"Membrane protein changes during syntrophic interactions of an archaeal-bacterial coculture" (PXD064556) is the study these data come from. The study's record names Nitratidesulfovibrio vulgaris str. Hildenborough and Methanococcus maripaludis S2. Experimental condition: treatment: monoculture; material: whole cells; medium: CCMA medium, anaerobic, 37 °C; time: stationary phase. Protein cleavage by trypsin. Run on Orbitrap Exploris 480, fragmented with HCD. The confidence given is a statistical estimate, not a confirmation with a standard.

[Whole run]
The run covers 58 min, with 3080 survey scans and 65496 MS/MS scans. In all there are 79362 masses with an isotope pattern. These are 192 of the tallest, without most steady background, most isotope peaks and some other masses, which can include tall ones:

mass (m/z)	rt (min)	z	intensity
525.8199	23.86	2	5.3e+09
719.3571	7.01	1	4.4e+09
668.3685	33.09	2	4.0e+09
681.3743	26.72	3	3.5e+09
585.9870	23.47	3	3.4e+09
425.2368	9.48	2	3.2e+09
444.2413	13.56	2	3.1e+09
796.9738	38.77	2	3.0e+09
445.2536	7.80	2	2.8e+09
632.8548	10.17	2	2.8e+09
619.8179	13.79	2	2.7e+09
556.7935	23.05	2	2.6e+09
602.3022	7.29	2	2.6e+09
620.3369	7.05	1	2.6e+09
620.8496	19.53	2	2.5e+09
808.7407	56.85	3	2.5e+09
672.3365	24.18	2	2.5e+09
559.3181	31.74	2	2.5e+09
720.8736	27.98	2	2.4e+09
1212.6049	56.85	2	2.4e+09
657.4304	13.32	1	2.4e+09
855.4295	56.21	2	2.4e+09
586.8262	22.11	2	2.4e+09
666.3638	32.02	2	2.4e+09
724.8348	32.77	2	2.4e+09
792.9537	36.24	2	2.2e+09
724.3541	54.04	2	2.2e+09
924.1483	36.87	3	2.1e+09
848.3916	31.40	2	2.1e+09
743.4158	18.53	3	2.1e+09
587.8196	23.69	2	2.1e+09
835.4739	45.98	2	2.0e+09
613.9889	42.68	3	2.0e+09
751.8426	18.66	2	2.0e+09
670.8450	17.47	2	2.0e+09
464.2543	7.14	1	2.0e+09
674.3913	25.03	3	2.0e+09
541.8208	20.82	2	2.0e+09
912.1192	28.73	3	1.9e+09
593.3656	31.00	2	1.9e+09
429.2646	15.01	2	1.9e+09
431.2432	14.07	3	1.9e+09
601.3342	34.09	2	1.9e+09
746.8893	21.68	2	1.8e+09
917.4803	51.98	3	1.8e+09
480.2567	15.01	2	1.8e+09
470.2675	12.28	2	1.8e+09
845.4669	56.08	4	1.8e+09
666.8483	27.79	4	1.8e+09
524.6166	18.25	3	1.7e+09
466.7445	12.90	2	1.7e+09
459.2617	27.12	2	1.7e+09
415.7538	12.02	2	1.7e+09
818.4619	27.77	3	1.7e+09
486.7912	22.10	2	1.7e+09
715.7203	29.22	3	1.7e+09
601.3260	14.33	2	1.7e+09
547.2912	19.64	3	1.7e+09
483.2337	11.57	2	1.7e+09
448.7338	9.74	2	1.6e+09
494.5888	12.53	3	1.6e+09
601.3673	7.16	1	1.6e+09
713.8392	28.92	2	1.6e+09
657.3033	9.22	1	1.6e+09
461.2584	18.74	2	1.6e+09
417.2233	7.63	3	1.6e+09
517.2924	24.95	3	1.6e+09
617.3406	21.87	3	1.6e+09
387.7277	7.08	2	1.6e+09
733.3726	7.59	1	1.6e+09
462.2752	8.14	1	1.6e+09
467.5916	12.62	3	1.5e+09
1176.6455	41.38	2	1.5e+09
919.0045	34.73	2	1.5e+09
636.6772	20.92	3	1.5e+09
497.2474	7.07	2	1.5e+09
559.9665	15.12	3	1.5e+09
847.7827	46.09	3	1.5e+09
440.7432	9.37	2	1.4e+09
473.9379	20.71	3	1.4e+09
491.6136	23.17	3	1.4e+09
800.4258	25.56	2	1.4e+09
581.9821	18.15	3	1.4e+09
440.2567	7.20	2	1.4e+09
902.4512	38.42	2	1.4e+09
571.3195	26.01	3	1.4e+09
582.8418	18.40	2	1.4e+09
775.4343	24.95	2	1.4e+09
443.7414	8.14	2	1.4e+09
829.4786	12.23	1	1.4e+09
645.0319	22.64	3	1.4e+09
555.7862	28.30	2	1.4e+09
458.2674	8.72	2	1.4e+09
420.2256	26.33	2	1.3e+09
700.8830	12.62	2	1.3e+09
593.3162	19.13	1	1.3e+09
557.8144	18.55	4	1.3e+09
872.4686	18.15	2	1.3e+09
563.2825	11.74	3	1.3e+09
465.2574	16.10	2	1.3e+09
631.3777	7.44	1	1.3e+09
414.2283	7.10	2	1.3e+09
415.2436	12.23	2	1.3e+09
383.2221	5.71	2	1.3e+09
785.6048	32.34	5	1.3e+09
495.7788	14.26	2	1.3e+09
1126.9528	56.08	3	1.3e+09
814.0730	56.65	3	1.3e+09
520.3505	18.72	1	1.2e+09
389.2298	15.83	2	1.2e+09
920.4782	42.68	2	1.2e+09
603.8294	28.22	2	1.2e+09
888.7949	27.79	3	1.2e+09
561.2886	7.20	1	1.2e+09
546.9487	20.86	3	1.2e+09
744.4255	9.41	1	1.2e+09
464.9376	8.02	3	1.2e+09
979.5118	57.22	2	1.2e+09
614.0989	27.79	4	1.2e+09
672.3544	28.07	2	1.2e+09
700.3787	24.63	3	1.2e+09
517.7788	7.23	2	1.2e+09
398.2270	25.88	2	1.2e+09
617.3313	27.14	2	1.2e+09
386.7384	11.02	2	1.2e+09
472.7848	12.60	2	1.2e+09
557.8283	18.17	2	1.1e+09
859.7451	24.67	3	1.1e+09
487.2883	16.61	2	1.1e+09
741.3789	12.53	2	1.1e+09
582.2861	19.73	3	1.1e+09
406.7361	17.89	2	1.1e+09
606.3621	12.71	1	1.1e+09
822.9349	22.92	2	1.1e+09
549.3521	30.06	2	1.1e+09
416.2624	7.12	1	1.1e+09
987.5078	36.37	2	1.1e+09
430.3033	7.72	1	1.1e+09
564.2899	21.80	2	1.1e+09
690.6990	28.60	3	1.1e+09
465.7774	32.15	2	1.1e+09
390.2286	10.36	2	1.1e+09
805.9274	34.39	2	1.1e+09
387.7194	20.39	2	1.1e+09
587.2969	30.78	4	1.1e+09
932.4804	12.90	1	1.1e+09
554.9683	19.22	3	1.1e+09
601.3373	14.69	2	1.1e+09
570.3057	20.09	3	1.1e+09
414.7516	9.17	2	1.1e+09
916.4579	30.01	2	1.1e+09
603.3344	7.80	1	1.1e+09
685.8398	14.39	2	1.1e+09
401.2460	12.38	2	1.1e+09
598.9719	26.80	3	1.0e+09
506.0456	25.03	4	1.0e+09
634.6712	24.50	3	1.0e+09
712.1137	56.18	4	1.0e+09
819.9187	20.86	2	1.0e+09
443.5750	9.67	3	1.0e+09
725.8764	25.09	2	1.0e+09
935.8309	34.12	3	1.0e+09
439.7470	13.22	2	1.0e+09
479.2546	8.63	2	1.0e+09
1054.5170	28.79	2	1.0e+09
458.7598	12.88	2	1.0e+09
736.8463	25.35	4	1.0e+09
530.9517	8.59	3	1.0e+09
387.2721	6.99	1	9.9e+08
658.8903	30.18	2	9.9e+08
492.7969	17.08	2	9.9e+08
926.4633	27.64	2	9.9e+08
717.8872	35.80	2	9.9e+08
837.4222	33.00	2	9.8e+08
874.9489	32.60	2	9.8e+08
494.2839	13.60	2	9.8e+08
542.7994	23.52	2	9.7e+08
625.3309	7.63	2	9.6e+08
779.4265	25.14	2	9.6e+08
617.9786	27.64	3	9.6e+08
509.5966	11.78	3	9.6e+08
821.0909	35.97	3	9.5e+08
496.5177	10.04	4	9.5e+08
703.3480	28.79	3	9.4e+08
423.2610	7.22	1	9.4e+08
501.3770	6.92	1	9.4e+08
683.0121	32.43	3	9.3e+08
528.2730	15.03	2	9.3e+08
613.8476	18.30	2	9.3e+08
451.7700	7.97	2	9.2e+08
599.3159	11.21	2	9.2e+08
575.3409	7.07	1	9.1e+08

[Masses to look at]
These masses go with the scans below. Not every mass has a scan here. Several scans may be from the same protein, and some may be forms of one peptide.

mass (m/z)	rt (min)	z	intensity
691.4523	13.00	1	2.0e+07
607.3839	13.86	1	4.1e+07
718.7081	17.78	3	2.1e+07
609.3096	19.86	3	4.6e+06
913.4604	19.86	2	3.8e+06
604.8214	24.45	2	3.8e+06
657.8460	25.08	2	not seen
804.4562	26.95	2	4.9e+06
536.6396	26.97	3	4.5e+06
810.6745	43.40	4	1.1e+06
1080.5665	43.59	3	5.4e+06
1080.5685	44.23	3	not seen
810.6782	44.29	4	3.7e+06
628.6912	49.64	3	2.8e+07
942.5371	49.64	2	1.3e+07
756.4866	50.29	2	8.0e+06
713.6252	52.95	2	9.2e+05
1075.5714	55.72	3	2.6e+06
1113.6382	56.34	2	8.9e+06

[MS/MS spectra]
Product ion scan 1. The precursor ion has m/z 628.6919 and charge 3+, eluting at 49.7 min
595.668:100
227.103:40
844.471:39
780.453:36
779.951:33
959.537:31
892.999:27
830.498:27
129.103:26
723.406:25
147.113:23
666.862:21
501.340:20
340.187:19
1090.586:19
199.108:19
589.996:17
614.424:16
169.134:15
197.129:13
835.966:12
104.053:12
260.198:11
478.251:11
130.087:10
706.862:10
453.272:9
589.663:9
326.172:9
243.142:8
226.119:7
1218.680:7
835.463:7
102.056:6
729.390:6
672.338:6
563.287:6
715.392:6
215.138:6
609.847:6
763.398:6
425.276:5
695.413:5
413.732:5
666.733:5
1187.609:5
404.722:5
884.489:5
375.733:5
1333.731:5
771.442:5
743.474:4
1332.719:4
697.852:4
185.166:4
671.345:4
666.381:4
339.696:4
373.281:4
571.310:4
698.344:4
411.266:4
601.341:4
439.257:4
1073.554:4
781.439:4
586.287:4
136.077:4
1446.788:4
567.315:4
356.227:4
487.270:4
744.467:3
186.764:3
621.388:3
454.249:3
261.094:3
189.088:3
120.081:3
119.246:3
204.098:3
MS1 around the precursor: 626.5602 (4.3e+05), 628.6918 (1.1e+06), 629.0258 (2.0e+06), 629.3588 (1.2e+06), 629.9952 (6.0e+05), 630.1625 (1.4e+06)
Proposed sequence: VPEIINKMESELGALIK, very high
Fragment matches: 147.113 [y1], 260.198 [y2], 373.281 [y3], 501.340 [y5], 614.424 [y6], 743.474 [y7], 830.498 [y8], 959.537 [y9], 1090.586 [y10], 1218.680 [y11], 609.847 [y11^2+], 1332.719 [y12], 666.862 [y12^2+], 723.406 [y13^2+], 779.951 [y14^2+], 844.471 [y15^2+], 892.999 [y16^2+], 595.668 [y16^3+], 197.129 [b2], 326.172 [b3], 439.257 [b4], 666.381 [b6], 129.103 [y1-H2O], 130.087 [y1-NH3], 1073.554 [y10-NH3], 771.442 [y14-NH3^2+], 835.463 [y15-H2O^2+], 835.966 [y15-NH3^2+], 884.489 [y16-NH3^2+], 169.134 [a2], 199.108 [int(PE-CO)], 227.103 [int(PE)], 340.187 [int(PEI)], 453.272 [int(PEII)], 487.270 [int(INKM)], 567.315 [int(PEIIN)], 695.413 [int(PEIINK)], 102.056 [E immonium], 104.053 [M immonium], 780.453 [y14^2+ M+1], 1333.731 [y12 M+1]

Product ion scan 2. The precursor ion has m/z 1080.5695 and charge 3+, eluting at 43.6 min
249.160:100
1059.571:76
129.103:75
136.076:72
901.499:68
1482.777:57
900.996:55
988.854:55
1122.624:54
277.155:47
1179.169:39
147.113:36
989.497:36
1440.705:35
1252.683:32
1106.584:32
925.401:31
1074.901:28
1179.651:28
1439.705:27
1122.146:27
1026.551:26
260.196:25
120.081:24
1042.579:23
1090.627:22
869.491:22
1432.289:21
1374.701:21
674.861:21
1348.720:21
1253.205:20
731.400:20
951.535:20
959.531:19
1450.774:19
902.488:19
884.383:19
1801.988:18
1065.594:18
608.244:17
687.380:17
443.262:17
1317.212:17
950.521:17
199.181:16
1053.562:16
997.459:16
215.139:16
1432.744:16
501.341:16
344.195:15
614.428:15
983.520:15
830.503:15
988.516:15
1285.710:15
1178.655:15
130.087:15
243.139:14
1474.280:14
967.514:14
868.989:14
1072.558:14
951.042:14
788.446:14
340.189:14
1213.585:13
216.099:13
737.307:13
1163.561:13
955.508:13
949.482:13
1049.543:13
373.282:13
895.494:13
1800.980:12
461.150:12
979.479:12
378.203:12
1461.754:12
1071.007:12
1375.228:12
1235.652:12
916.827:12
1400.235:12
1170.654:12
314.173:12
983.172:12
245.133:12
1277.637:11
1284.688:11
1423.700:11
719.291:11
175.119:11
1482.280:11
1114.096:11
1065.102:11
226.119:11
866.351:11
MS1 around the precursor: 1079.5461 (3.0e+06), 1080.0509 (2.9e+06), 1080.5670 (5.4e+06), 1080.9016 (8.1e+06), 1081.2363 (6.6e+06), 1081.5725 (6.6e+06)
Relative to scan 1, the neutral mass is about 1355.63 Da heavier. The peaks in common include that scan's y1, y2, y3, y5, y6, y8 and y9.
Proposed sequence: YLTDDEFINTKVPEIINKM[Oxidation]ESELGALIK, very high
Fragment matches: 147.113 [y1], 260.196 [y2], 373.282 [y3], 501.341 [y5], 614.428 [y6], 830.503 [y8], 959.531 [y9], 1106.584 [y10], 1348.720 [y12], 674.861 [y12^2+], 731.400 [y13^2+], 1800.980 [y16], 900.996 [y16^2+], 950.521 [y17^2+], 1065.102 [y19^2+], 1178.655 [y21^2+], 1482.280 [y26^2+], 988.516 [y26^3+], 277.155 [b2], 378.203 [b3], 737.307 [b6], 884.383 [b7], 997.459 [b8], 1439.705 [b12], 129.103 [y1-H2O], 130.087 [y1-NH3], 1042.579 [y10-CH4SO], 719.291 [b6-H2O], 866.351 [b7-H2O], 249.160 [a2], 1074.901 [precursor-NH3^3+], 340.189 [int(PEI)], 344.195 [int(NTK)], 443.262 [int(NTKV)], 461.150 [int(TDDE)], 120.081 [F immonium], 136.076 [Y immonium], 901.499 [y16^2+ M+1], 1440.705 [b12 M+1], 1801.988 [y16 M+1]

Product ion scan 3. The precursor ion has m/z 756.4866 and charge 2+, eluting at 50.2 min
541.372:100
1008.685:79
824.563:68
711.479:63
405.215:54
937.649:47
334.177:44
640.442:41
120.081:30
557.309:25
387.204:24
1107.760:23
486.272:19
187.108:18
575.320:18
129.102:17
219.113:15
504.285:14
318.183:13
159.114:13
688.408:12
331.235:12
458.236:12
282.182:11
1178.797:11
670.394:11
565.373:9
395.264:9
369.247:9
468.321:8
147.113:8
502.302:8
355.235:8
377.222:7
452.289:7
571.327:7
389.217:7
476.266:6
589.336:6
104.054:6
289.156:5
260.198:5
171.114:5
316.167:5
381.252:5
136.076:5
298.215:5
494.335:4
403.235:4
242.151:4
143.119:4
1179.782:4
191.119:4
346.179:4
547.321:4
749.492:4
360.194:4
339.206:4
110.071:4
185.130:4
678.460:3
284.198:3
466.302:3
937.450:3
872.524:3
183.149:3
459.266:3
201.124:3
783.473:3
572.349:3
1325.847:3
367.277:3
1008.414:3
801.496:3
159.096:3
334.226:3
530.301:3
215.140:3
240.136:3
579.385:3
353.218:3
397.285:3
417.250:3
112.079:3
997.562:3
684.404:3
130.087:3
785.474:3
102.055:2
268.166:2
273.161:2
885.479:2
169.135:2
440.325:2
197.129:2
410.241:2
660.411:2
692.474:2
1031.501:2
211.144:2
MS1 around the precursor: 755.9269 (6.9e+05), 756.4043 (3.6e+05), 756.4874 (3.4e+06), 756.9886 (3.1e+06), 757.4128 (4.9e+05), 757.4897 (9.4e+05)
Proposed sequence: not identified

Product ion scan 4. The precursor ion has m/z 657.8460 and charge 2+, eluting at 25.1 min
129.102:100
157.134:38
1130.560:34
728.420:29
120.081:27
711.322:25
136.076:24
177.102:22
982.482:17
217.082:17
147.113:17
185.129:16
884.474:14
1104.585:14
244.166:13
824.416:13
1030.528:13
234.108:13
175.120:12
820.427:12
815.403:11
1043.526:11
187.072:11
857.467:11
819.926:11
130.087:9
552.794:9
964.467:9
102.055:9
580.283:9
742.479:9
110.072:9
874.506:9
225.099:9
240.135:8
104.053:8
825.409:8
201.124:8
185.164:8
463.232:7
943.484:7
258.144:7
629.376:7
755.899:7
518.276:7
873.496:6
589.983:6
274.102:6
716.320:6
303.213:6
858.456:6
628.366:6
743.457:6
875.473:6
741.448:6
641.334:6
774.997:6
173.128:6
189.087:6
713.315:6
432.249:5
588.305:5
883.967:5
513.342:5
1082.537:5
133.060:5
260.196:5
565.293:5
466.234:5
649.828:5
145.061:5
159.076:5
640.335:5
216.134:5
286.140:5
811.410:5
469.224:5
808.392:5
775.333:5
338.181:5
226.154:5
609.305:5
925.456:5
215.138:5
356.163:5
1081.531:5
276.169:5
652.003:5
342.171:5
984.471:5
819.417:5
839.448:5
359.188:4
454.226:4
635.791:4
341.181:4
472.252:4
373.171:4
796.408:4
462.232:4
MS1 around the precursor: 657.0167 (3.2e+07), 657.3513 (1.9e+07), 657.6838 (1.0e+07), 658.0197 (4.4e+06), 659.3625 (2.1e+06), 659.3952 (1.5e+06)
Proposed sequence: ALSGEEPIEELK, very high
Fragment matches: 147.113 [y1], 260.196 [y2], 518.276 [y4], 728.420 [y6], 857.467 [y7], 1043.526 [y9], 1130.560 [y10], 185.129 [b2], 129.102 [y1-H2O], 130.087 [y1-NH3], 839.448 [y7-H2O], 157.134 [a2], 244.166 [a3], 240.135 [int(LSG-H2O)], 258.144 [int(LSG)], 274.102 [int(SGE)], 102.055 [E immonium]

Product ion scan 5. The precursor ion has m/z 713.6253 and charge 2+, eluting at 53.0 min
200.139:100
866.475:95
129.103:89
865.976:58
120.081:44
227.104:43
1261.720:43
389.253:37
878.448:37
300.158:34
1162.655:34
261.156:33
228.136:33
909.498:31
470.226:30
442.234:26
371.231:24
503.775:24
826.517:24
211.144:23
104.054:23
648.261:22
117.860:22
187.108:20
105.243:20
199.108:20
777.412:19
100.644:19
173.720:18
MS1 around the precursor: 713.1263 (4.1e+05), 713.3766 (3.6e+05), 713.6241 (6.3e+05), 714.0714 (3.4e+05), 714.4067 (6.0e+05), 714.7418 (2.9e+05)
Proposed sequence: no peptide assigned

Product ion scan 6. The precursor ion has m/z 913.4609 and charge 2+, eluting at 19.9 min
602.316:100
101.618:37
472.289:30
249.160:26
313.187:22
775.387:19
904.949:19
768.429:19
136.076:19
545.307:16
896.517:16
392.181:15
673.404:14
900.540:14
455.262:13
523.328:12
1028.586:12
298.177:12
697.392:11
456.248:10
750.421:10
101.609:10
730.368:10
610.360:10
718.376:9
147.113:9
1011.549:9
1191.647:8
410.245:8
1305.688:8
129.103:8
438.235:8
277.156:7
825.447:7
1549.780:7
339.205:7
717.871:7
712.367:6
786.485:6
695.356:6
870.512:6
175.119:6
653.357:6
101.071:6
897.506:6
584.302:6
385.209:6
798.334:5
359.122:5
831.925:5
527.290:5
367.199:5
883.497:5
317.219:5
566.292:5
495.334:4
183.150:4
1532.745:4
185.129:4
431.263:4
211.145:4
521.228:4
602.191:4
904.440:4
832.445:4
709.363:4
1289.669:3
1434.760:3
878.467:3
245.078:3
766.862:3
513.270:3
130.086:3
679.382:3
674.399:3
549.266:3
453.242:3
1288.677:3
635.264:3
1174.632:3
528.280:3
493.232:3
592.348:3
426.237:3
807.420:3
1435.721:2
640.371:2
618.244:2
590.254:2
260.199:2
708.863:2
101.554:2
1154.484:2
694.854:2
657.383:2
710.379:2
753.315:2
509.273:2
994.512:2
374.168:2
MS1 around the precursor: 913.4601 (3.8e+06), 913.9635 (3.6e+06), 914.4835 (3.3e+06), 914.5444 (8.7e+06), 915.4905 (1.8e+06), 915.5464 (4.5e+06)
Proposed sequence: YIDENYQNLKNNGLK, very high
Fragment matches: 147.113 [y1], 260.199 [y2], 317.219 [y3], 431.263 [y4], 545.307 [y5], 673.404 [y6], 786.485 [y7], 900.540 [y8], 1028.586 [y9], 1191.647 [y10], 1305.688 [y11], 653.357 [y11^2+], 1434.760 [y12], 717.871 [y12^2+], 1549.780 [y13], 775.387 [y13^2+], 831.925 [y14^2+], 277.156 [b2], 392.181 [b3], 521.228 [b4], 635.264 [b5], 798.334 [b6], 129.103 [y1-H2O], 130.086 [y1-NH3], 528.280 [y5-NH3], 883.497 [y8-NH3], 1011.549 [y9-NH3], 1174.632 [y10-NH3], 1288.677 [y11-NH3], 708.863 [y12-H2O^2+], 709.363 [y12-NH3^2+], 1532.745 [y13-NH3], 766.862 [y13-NH3^2+], 374.168 [b3-H2O], 618.244 [b5-NH3], 249.160 [a2], 493.232 [a4], 904.440 [precursor-H2O^2+], 904.949 [precursor-NH3^2+], 359.122 [int(DEN)], 101.071 [Q immonium], 136.076 [Y immonium], 718.376 [y12^2+ M+1], 1289.669 [y11-NH3 M+1]

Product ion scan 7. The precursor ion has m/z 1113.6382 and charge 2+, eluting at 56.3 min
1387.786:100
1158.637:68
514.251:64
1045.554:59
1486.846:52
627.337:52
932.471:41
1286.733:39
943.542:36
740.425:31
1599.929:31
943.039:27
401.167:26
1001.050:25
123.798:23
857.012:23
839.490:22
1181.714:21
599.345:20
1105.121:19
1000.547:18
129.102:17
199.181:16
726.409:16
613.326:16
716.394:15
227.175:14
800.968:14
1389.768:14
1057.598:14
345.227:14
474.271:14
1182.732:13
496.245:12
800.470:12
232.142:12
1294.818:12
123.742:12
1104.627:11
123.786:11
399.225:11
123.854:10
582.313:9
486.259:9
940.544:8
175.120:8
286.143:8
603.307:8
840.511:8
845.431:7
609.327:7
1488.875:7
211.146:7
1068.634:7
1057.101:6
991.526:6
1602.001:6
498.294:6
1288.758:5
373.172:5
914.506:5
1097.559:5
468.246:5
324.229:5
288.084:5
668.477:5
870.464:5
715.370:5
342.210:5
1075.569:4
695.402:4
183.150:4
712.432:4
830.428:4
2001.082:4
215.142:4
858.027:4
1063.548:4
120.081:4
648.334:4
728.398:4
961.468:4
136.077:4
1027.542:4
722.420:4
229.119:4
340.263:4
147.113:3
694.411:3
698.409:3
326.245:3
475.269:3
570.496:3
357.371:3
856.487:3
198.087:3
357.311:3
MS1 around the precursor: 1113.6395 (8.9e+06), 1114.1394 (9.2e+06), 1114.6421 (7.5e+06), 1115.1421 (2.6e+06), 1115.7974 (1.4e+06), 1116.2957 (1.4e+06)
Proposed sequence: VEIGDILLDRPQVFLVLHK with a sodium ion in place of a proton (+21.982 Da); the site is not settled, low
Fragment matches: 147.113 [y1], 1486.846 [y12], 1599.929 [y13], 800.470 [y13^2+], 857.012 [y14^2+], 943.039 [y16^2+], 229.119 [b2], 399.225 [b4], 514.251 [b5], 627.337 [b6], 740.425 [b7], 129.102 [y1-H2O], 496.245 [b5-H2O], 609.327 [b6-H2O], 722.420 [b7-H2O], 613.326 [b11-H2O^2+], 486.259 [a5], 599.345 [a6], 1104.627 [precursor-H2O^2+], 1105.121 [precursor-NH3^2+], 326.245 [int(LVL)], 340.263 [int(ILL)], 120.081 [F immonium], 800.968 [y13^2+ M+1], 943.542 [y16^2+ M+1]

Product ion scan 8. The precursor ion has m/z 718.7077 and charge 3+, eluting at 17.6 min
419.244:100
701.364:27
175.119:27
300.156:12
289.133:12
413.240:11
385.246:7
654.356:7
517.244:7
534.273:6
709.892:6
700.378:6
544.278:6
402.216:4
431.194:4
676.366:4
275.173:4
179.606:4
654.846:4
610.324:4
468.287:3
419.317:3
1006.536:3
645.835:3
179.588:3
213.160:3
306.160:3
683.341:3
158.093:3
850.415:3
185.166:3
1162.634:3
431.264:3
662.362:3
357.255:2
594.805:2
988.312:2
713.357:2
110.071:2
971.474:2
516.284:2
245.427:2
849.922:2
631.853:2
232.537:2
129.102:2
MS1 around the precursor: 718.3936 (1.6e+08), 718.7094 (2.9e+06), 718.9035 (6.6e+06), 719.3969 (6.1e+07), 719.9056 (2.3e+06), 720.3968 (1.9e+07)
Proposed sequence: no reliable match

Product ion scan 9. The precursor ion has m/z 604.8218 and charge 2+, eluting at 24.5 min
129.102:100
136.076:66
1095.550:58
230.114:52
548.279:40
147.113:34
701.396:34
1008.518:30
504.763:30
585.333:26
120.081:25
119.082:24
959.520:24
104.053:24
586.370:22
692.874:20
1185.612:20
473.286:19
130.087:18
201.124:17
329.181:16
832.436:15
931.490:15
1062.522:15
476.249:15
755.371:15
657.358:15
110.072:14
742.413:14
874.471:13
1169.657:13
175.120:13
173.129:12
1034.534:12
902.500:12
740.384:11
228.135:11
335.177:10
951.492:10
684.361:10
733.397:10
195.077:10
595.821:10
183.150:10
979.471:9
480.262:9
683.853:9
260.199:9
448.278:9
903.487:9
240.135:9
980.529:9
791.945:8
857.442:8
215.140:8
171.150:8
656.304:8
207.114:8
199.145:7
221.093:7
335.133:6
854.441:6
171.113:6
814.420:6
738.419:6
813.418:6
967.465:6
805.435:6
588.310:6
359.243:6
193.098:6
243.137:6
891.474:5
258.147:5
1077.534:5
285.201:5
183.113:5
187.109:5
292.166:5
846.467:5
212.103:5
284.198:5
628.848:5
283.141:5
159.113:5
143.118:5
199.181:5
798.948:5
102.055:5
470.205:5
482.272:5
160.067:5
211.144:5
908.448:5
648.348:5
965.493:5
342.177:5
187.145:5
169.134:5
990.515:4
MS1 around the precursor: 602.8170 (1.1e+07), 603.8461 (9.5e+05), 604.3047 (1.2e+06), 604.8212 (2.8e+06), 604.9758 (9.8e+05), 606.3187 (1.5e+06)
Proposed sequence: unknown

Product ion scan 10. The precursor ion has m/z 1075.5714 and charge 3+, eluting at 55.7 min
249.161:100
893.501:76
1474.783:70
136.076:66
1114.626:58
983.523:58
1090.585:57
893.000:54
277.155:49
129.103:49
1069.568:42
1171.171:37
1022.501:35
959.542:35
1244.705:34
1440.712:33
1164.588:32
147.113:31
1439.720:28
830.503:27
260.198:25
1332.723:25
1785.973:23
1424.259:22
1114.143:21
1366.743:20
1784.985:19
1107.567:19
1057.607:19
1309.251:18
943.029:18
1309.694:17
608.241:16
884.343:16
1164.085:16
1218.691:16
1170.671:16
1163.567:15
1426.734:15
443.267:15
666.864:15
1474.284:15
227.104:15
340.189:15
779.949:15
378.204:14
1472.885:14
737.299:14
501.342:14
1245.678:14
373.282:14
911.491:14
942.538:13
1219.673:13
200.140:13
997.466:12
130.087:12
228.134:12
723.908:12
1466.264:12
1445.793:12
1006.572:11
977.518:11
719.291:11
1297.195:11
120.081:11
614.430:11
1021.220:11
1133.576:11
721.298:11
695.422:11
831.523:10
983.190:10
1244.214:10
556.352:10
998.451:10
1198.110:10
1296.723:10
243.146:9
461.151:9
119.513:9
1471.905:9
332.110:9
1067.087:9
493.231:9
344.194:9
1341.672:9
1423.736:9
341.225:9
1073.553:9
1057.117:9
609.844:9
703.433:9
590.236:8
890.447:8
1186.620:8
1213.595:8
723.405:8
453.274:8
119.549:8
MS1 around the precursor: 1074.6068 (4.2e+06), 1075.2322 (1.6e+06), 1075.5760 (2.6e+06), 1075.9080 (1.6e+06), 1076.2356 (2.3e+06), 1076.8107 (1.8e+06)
Relative to scan 2, this peptide measures about 14.99 Da lighter. The peaks in common include scan 2's b8, y1, y2, y3, y5, y6, y8 and y9. Moved by the same mass, divided by the ion's charge: that scan's y21^2+ to 1171.171, y26^2+ to 1474.783, y26^3+ to 983.523.
Proposed sequence: YLTDDEFIN[Deamidated]TKVPEIINKMESELGALIK, high; alternatively YLTDDEFINTKVPEIINKMESELGALIK isolated at M+1, very low
A deamidated peptide is hard to tell from a heavier isotope of the unmodified one.
Fragment matches under the best match: 147.113 [y1], 260.198 [y2], 373.282 [y3], 501.342 [y5], 614.430 [y6], 830.503 [y8], 959.542 [y9], 1090.585 [y10], 1218.691 [y11], 609.844 [y11^2+], 1332.723 [y12], 666.864 [y12^2+], 1445.793 [y13], 723.405 [y13^2+], 779.949 [y14^2+], 1784.985 [y16], 893.000 [y16^2+], 942.538 [y17^2+], 1006.572 [y18^2+], 1057.117 [y19^2+], 1114.626 [y20^2+], 1171.171 [y21^2+], 1244.705 [y22^2+], 1366.743 [y24^2+], 1424.259 [y25^2+], 1474.783 [y26^2+], 983.523 [y26^3+], 277.155 [b2], 378.204 [b3], 493.231 [b4], 737.299 [b6], 997.466 [b8], 1440.712 [b12], 890.447 [b15^2+], 1133.576 [b19^2+], 1198.110 [b20^2+], 1426.734 [b25^2+], 129.103 [y1-H2O], 130.087 [y1-NH3], 1073.553 [y10-NH3], 1466.264 [y26-NH3^2+], 590.236 [b5-H2O], 719.291 [b6-H2O], 249.161 [a2], 1069.568 [precursor-H2O^3+], 200.140 [int(IN-CO)], 227.104 [int(PE)], 228.134 [int(IN)], 243.146 [int(NK)], 332.110 [int(TDD)], 340.189 [int(PEI)], 453.274 [int(PEII)], 461.151 [int(TDDE)], 120.081 [F immonium], 136.076 [Y immonium], 723.908 [y13^2+ M+1], 893.501 [y16^2+ M+1]

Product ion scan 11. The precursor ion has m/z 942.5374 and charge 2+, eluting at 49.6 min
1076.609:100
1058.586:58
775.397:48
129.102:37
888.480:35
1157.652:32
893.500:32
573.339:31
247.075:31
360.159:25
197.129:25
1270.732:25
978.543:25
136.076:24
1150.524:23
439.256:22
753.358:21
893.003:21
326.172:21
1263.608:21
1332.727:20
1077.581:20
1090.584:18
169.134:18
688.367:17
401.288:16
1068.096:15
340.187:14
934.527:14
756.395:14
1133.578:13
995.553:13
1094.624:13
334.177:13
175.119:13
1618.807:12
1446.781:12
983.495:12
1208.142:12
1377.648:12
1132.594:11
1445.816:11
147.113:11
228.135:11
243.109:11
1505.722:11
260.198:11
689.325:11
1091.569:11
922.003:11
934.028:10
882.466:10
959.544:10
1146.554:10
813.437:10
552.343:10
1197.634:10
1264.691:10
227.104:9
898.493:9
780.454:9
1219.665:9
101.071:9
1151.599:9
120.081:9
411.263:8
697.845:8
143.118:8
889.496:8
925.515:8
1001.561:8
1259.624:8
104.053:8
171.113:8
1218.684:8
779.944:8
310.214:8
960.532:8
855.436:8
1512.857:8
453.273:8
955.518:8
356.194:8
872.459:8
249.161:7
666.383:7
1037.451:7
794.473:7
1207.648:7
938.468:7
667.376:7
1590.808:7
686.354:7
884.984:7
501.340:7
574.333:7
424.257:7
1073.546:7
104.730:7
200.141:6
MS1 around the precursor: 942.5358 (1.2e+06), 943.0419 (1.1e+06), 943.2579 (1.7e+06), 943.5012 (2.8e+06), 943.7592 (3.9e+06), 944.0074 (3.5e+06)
The same neutral mass as scan 1, in a different charge state and at about the same time. The peaks in common include that scan's y2, y5, y9, y10, y11, y12, y14^2+ and y16^2+.
Proposed sequence: VPEIINKMESELGALIK, very high
Fragment matches: 147.113 [y1], 260.198 [y2], 501.340 [y5], 959.544 [y9], 1090.584 [y10], 1218.684 [y11], 1332.727 [y12], 1445.816 [y13], 779.944 [y14^2+], 893.003 [y16^2+], 197.129 [b2], 326.172 [b3], 439.256 [b4], 552.343 [b5], 666.383 [b6], 794.473 [b7], 925.515 [b8], 756.395 [b14^2+], 129.102 [y1-H2O], 1073.546 [y10-NH3], 169.134 [a2], 411.263 [a4], 934.028 [precursor-NH3^2+], 104.053 [M immonium], 893.500 [y16^2+ M+1], 934.527 [precursor-NH3^2+ M+1]

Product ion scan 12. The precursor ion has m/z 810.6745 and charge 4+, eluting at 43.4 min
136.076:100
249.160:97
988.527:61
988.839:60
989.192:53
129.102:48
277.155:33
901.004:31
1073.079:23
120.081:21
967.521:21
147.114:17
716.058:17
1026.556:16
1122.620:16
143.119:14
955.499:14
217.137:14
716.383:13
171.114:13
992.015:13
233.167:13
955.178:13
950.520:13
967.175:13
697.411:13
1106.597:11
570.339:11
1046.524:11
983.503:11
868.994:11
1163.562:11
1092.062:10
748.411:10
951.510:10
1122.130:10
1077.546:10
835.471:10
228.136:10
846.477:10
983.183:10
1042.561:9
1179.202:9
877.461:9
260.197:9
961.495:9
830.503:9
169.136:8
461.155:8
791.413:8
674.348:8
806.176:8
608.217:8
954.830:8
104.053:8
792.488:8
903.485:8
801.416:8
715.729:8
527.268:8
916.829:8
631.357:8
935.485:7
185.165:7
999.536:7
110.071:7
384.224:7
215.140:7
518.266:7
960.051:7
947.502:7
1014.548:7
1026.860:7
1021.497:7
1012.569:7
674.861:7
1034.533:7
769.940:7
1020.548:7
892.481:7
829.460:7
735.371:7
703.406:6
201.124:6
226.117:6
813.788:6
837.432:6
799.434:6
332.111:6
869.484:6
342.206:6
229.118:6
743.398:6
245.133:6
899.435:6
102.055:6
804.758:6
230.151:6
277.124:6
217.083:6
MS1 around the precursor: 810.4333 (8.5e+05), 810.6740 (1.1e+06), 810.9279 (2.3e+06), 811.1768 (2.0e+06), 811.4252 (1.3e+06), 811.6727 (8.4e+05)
Same neutral mass as scan 2, at another charge and at about the same time. Recurring here: scan 2's y1, y2, y8, y10, y12^2+, y16^2+, y17^2+ and y26^3+.
Proposed sequence: YLTDDEFINTKVPEIINKM[Oxidation]ESELGALIK, high
Fragment matches: 147.114 [y1], 260.197 [y2], 830.503 [y8], 1106.597 [y10], 674.861 [y12^2+], 901.004 [y16^2+], 950.520 [y17^2+], 1122.130 [y20^2+], 748.411 [y20^3+], 954.830 [y25^3+], 716.383 [y25^4+], 988.527 [y26^3+], 277.155 [b2], 129.102 [y1-H2O], 868.994 [y16-CH4SO^2+], 892.481 [y16-NH3^2+], 249.160 [a2], 806.176 [precursor-H2O^4+], 332.111 [int(TDD)], 461.155 [int(TDDE)], 102.055 [E immonium], 104.053 [M immonium], 120.081 [F immonium], 136.076 [Y immonium]

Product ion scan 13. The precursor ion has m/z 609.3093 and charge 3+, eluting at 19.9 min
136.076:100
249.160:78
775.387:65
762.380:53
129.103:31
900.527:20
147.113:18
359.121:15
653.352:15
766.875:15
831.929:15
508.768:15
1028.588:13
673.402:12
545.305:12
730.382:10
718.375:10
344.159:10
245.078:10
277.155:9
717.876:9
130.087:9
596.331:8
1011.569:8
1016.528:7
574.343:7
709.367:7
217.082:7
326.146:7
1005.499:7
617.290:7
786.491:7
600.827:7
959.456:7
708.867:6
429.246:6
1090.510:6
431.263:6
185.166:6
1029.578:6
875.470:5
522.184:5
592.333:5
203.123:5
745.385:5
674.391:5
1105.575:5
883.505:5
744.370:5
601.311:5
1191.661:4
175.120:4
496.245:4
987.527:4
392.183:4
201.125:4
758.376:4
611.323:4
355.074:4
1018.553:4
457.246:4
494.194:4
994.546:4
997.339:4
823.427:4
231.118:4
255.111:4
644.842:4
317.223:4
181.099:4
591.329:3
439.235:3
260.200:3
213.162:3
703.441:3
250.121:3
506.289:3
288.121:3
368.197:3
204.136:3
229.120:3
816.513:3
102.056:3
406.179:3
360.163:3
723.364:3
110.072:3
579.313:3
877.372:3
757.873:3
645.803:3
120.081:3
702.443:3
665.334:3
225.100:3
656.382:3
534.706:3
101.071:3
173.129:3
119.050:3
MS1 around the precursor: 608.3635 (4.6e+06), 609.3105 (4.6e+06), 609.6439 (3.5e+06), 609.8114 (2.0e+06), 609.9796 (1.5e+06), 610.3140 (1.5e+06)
The same neutral mass as scan 6, at another charge and at about the same time. The peaks in common include that scan's y7, y8, y9, y10, y11^2+, y12^2+, y13^2+ and y14^2+.
Proposed sequence: YIDENYQNLKNNGLK, very high
Fragment matches: 147.113 [y1], 260.200 [y2], 317.223 [y3], 431.263 [y4], 545.305 [y5], 673.402 [y6], 786.491 [y7], 900.527 [y8], 1028.588 [y9], 1191.661 [y10], 596.331 [y10^2+], 653.352 [y11^2+], 717.876 [y12^2+], 775.387 [y13^2+], 831.929 [y14^2+], 277.155 [b2], 392.183 [b3], 129.103 [y1-H2O], 130.087 [y1-NH3], 656.382 [y6-NH3], 883.505 [y8-NH3], 1011.569 [y9-NH3], 506.289 [y9-NH3^2+], 644.842 [y11-NH3^2+], 708.867 [y12-H2O^2+], 709.367 [y12-NH3^2+], 766.875 [y13-NH3^2+], 249.160 [a2], 201.125 [int(ID-CO)], 217.082 [int(DE-CO)], 229.120 [int(ID)], 245.078 [int(DE)], 359.121 [int(DEN)], 522.184 [int(DENY)], 101.071 [Q immonium], 102.056 [E immonium], 136.076 [Y immonium], 718.375 [y12^2+ M+1]

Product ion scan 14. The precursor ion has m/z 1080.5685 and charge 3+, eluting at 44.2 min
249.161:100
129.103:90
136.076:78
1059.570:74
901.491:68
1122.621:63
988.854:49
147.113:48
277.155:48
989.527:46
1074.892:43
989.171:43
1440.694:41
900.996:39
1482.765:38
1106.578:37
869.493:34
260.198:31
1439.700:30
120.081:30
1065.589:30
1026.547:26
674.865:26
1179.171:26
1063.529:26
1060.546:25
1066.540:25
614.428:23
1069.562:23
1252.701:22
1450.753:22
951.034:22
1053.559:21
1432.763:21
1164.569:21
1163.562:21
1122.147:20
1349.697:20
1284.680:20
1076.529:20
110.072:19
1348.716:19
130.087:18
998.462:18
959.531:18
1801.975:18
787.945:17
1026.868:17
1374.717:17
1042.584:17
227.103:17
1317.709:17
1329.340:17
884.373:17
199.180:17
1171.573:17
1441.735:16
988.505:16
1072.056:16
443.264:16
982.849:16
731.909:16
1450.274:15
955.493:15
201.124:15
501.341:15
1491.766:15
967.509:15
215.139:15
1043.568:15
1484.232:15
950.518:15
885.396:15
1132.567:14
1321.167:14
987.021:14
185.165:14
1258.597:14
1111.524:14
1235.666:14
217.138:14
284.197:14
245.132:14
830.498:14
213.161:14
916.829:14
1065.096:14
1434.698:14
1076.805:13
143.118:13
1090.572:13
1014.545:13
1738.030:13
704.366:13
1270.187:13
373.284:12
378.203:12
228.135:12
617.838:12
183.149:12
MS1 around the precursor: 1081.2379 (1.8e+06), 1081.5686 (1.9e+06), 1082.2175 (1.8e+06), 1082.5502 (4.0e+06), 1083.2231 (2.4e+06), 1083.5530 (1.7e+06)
Same precursor as scan 2. The peaks in common include that scan's y8, y9, y10, y12, y12^2+, y16^2+, y17^2+ and y19^2+.
Proposed sequence: YLTDDEFINTKVPEIINKM[Oxidation]ESELGALIK, very high
Fragment matches: 147.113 [y1], 260.198 [y2], 373.284 [y3], 501.341 [y5], 614.428 [y6], 830.498 [y8], 959.531 [y9], 1106.578 [y10], 617.838 [y11^2+], 1348.716 [y12], 674.865 [y12^2+], 787.945 [y14^2+], 900.996 [y16^2+], 950.518 [y17^2+], 1065.096 [y19^2+], 277.155 [b2], 378.203 [b3], 884.373 [b7], 1439.700 [b12], 129.103 [y1-H2O], 130.087 [y1-NH3], 1042.584 [y10-CH4SO], 1132.567 [b19-NH3^2+], 249.161 [a2], 1074.892 [precursor-NH3^3+], 443.264 [int(NTKV)], 120.081 [F immonium], 136.076 [Y immonium], 901.491 [y16^2+ M+1], 1065.589 [y19^2+ M+1], 1440.694 [b12 M+1]

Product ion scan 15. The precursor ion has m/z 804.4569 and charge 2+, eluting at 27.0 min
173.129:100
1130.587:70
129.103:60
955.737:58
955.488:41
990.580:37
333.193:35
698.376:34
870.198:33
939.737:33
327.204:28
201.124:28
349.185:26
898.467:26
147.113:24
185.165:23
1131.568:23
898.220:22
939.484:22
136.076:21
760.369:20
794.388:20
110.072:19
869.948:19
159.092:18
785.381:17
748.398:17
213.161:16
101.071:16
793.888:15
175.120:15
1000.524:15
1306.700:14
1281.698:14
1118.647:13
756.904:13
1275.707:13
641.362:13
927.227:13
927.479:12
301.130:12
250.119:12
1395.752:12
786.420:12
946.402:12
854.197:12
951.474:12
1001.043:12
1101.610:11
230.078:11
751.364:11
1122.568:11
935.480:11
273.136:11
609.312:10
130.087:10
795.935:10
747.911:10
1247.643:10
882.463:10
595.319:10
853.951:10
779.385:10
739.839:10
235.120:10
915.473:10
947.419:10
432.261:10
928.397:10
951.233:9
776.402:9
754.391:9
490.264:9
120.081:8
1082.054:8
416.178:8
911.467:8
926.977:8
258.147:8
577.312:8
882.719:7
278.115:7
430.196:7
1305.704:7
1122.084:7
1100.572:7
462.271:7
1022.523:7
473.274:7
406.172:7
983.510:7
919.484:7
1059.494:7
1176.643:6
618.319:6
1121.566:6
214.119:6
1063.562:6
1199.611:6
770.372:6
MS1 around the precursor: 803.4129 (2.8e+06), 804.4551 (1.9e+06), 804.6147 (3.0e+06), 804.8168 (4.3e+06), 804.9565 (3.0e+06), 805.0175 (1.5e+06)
Proposed sequence: LVNYQGKPIYVWK, very high
Fragment matches: 147.113 [y1], 333.193 [y2], 432.261 [y3], 595.319 [y4], 990.580 [y8], 1118.647 [y9], 1281.698 [y10], 641.362 [y10^2+], 1395.752 [y11], 698.376 [y11^2+], 747.911 [y12^2+], 213.161 [b2], 327.204 [b3], 490.264 [b4], 618.319 [b5], 1176.643 [b10], 1275.707 [b11], 129.103 [y1-H2O], 130.087 [y1-NH3], 577.312 [y4-H2O], 1101.610 [y9-NH3], 786.420 [b7-NH3], 185.165 [a2], 462.271 [a4], 795.935 [precursor-NH3^2+], 406.172 [int(NYQ)], 473.274 [int(PIYV)], 101.071 [Q immonium], 136.076 [Y immonium], 159.092 [W immonium]

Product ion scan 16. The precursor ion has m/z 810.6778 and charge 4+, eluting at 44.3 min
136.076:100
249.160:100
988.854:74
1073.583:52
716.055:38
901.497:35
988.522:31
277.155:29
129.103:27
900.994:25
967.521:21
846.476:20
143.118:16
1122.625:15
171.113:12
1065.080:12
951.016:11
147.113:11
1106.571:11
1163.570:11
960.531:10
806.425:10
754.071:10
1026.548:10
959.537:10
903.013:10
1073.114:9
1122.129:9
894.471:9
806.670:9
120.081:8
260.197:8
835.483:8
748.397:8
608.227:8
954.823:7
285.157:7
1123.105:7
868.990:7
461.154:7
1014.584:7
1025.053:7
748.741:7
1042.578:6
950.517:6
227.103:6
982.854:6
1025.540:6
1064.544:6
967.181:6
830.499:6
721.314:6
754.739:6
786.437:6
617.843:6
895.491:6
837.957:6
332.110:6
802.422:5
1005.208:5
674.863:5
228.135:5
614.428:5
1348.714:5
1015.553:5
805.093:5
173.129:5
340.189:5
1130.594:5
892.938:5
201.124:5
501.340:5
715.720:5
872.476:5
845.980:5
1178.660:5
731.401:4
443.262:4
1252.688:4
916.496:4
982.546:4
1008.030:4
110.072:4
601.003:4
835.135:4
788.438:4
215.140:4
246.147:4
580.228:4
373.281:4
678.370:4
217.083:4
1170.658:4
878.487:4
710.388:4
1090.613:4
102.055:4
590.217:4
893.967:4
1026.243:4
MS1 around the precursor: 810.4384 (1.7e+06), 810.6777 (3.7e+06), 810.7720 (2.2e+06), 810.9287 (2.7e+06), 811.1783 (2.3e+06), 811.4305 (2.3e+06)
Same neutral mass as scan 14, in a different charge state and at about the same time. Shared peaks include that scan's y9, y10, y11^2+, y12, y12^2+, y16^2+, y17^2+ and y19^2+.
Proposed sequence: YLTDDEFINTKVPEIINKM[Oxidation]ESELGALIK, very high
Fragment matches: 147.113 [y1], 260.197 [y2], 373.281 [y3], 501.340 [y5], 614.428 [y6], 830.499 [y8], 959.537 [y9], 1106.571 [y10], 617.843 [y11^2+], 1348.714 [y12], 674.863 [y12^2+], 731.401 [y13^2+], 900.994 [y16^2+], 601.003 [y16^3+], 950.517 [y17^2+], 1014.584 [y18^2+], 1065.080 [y19^2+], 710.388 [y19^3+], 1122.129 [y20^2+], 1178.660 [y21^2+], 835.135 [y22^3+], 916.496 [y24^3+], 954.823 [y25^3+], 988.522 [y26^3+], 277.155 [b2], 129.103 [y1-H2O], 1042.578 [y10-CH4SO], 868.990 [y16-CH4SO^2+], 249.160 [a2], 806.425 [precursor-NH3^4+], 332.110 [int(TDD)], 340.189 [int(PEI)], 443.262 [int(NTKV)], 461.154 [int(TDDE)], 102.055 [E immonium], 120.081 [F immonium], 136.076 [Y immonium], 806.670 [precursor-NH3^4+ M+1], 901.497 [y16^2+ M+1], 951.016 [y17^2+ M+1], 988.854 [y26^3+ M+1], 1122.625 [y20^2+ M+1]

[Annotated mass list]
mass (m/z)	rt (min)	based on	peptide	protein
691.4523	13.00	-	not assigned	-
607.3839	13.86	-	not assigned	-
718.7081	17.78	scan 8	not assigned	-
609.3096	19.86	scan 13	YIDENYQNLKNNGLK	UPF0146 protein MMP0557 (Q6LZR7)
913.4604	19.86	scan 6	YIDENYQNLKNNGLK	UPF0146 protein MMP0557 (Q6LZR7)
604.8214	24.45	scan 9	not assigned	-
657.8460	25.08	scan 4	ALSGEEPIEELK	UPF0146 protein MMP0557 (Q6LZR7)
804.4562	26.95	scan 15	LVNYQGKPIYVWK	UPF0146 protein MMP0557 (Q6LZR7)
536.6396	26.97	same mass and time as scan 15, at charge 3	LVNYQGKPIYVWK	UPF0146 protein MMP0557 (Q6LZR7)
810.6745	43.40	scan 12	YLTDDEFINTKVPEIINKM[Oxidation]ESELGALIK	atpA
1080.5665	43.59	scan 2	YLTDDEFINTKVPEIINKM[Oxidation]ESELGALIK	atpA
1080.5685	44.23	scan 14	YLTDDEFINTKVPEIINKM[Oxidation]ESELGALIK	atpA
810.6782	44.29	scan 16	YLTDDEFINTKVPEIINKM[Oxidation]ESELGALIK	atpA
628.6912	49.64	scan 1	VPEIINKMESELGALIK	atpA
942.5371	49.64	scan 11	VPEIINKMESELGALIK	atpA
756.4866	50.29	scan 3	not assigned	-
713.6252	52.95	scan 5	not assigned	-
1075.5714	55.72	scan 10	YLTDDEFIN[Deamidated]TKVPEIINKMESELGALIK	atpA
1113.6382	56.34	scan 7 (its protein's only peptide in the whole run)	VEIGDILLDRPQVFLVLHK and a sodium ion in place of a proton (+21.982 Da), position not fixed by the fragments (only a guess)	DUF748 domain-containing protein (Q72DG8), if the peptide is right (rests on one peptide)

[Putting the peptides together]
- Scans 1, 2, 10, 11, 12, 14 and 16: 2 peptides of A-type ATP synthase subunit A (atpA, Q6LYE7). These scans cover residues 559-586 of its 586 residues.
- Scans 4, 6, 13 and 15: 3 peptides of UPF0146 protein MMP0557 (MMP0557, Q6LZR7). These scans cover residues 7-21 and 111-135 of its 137 residues.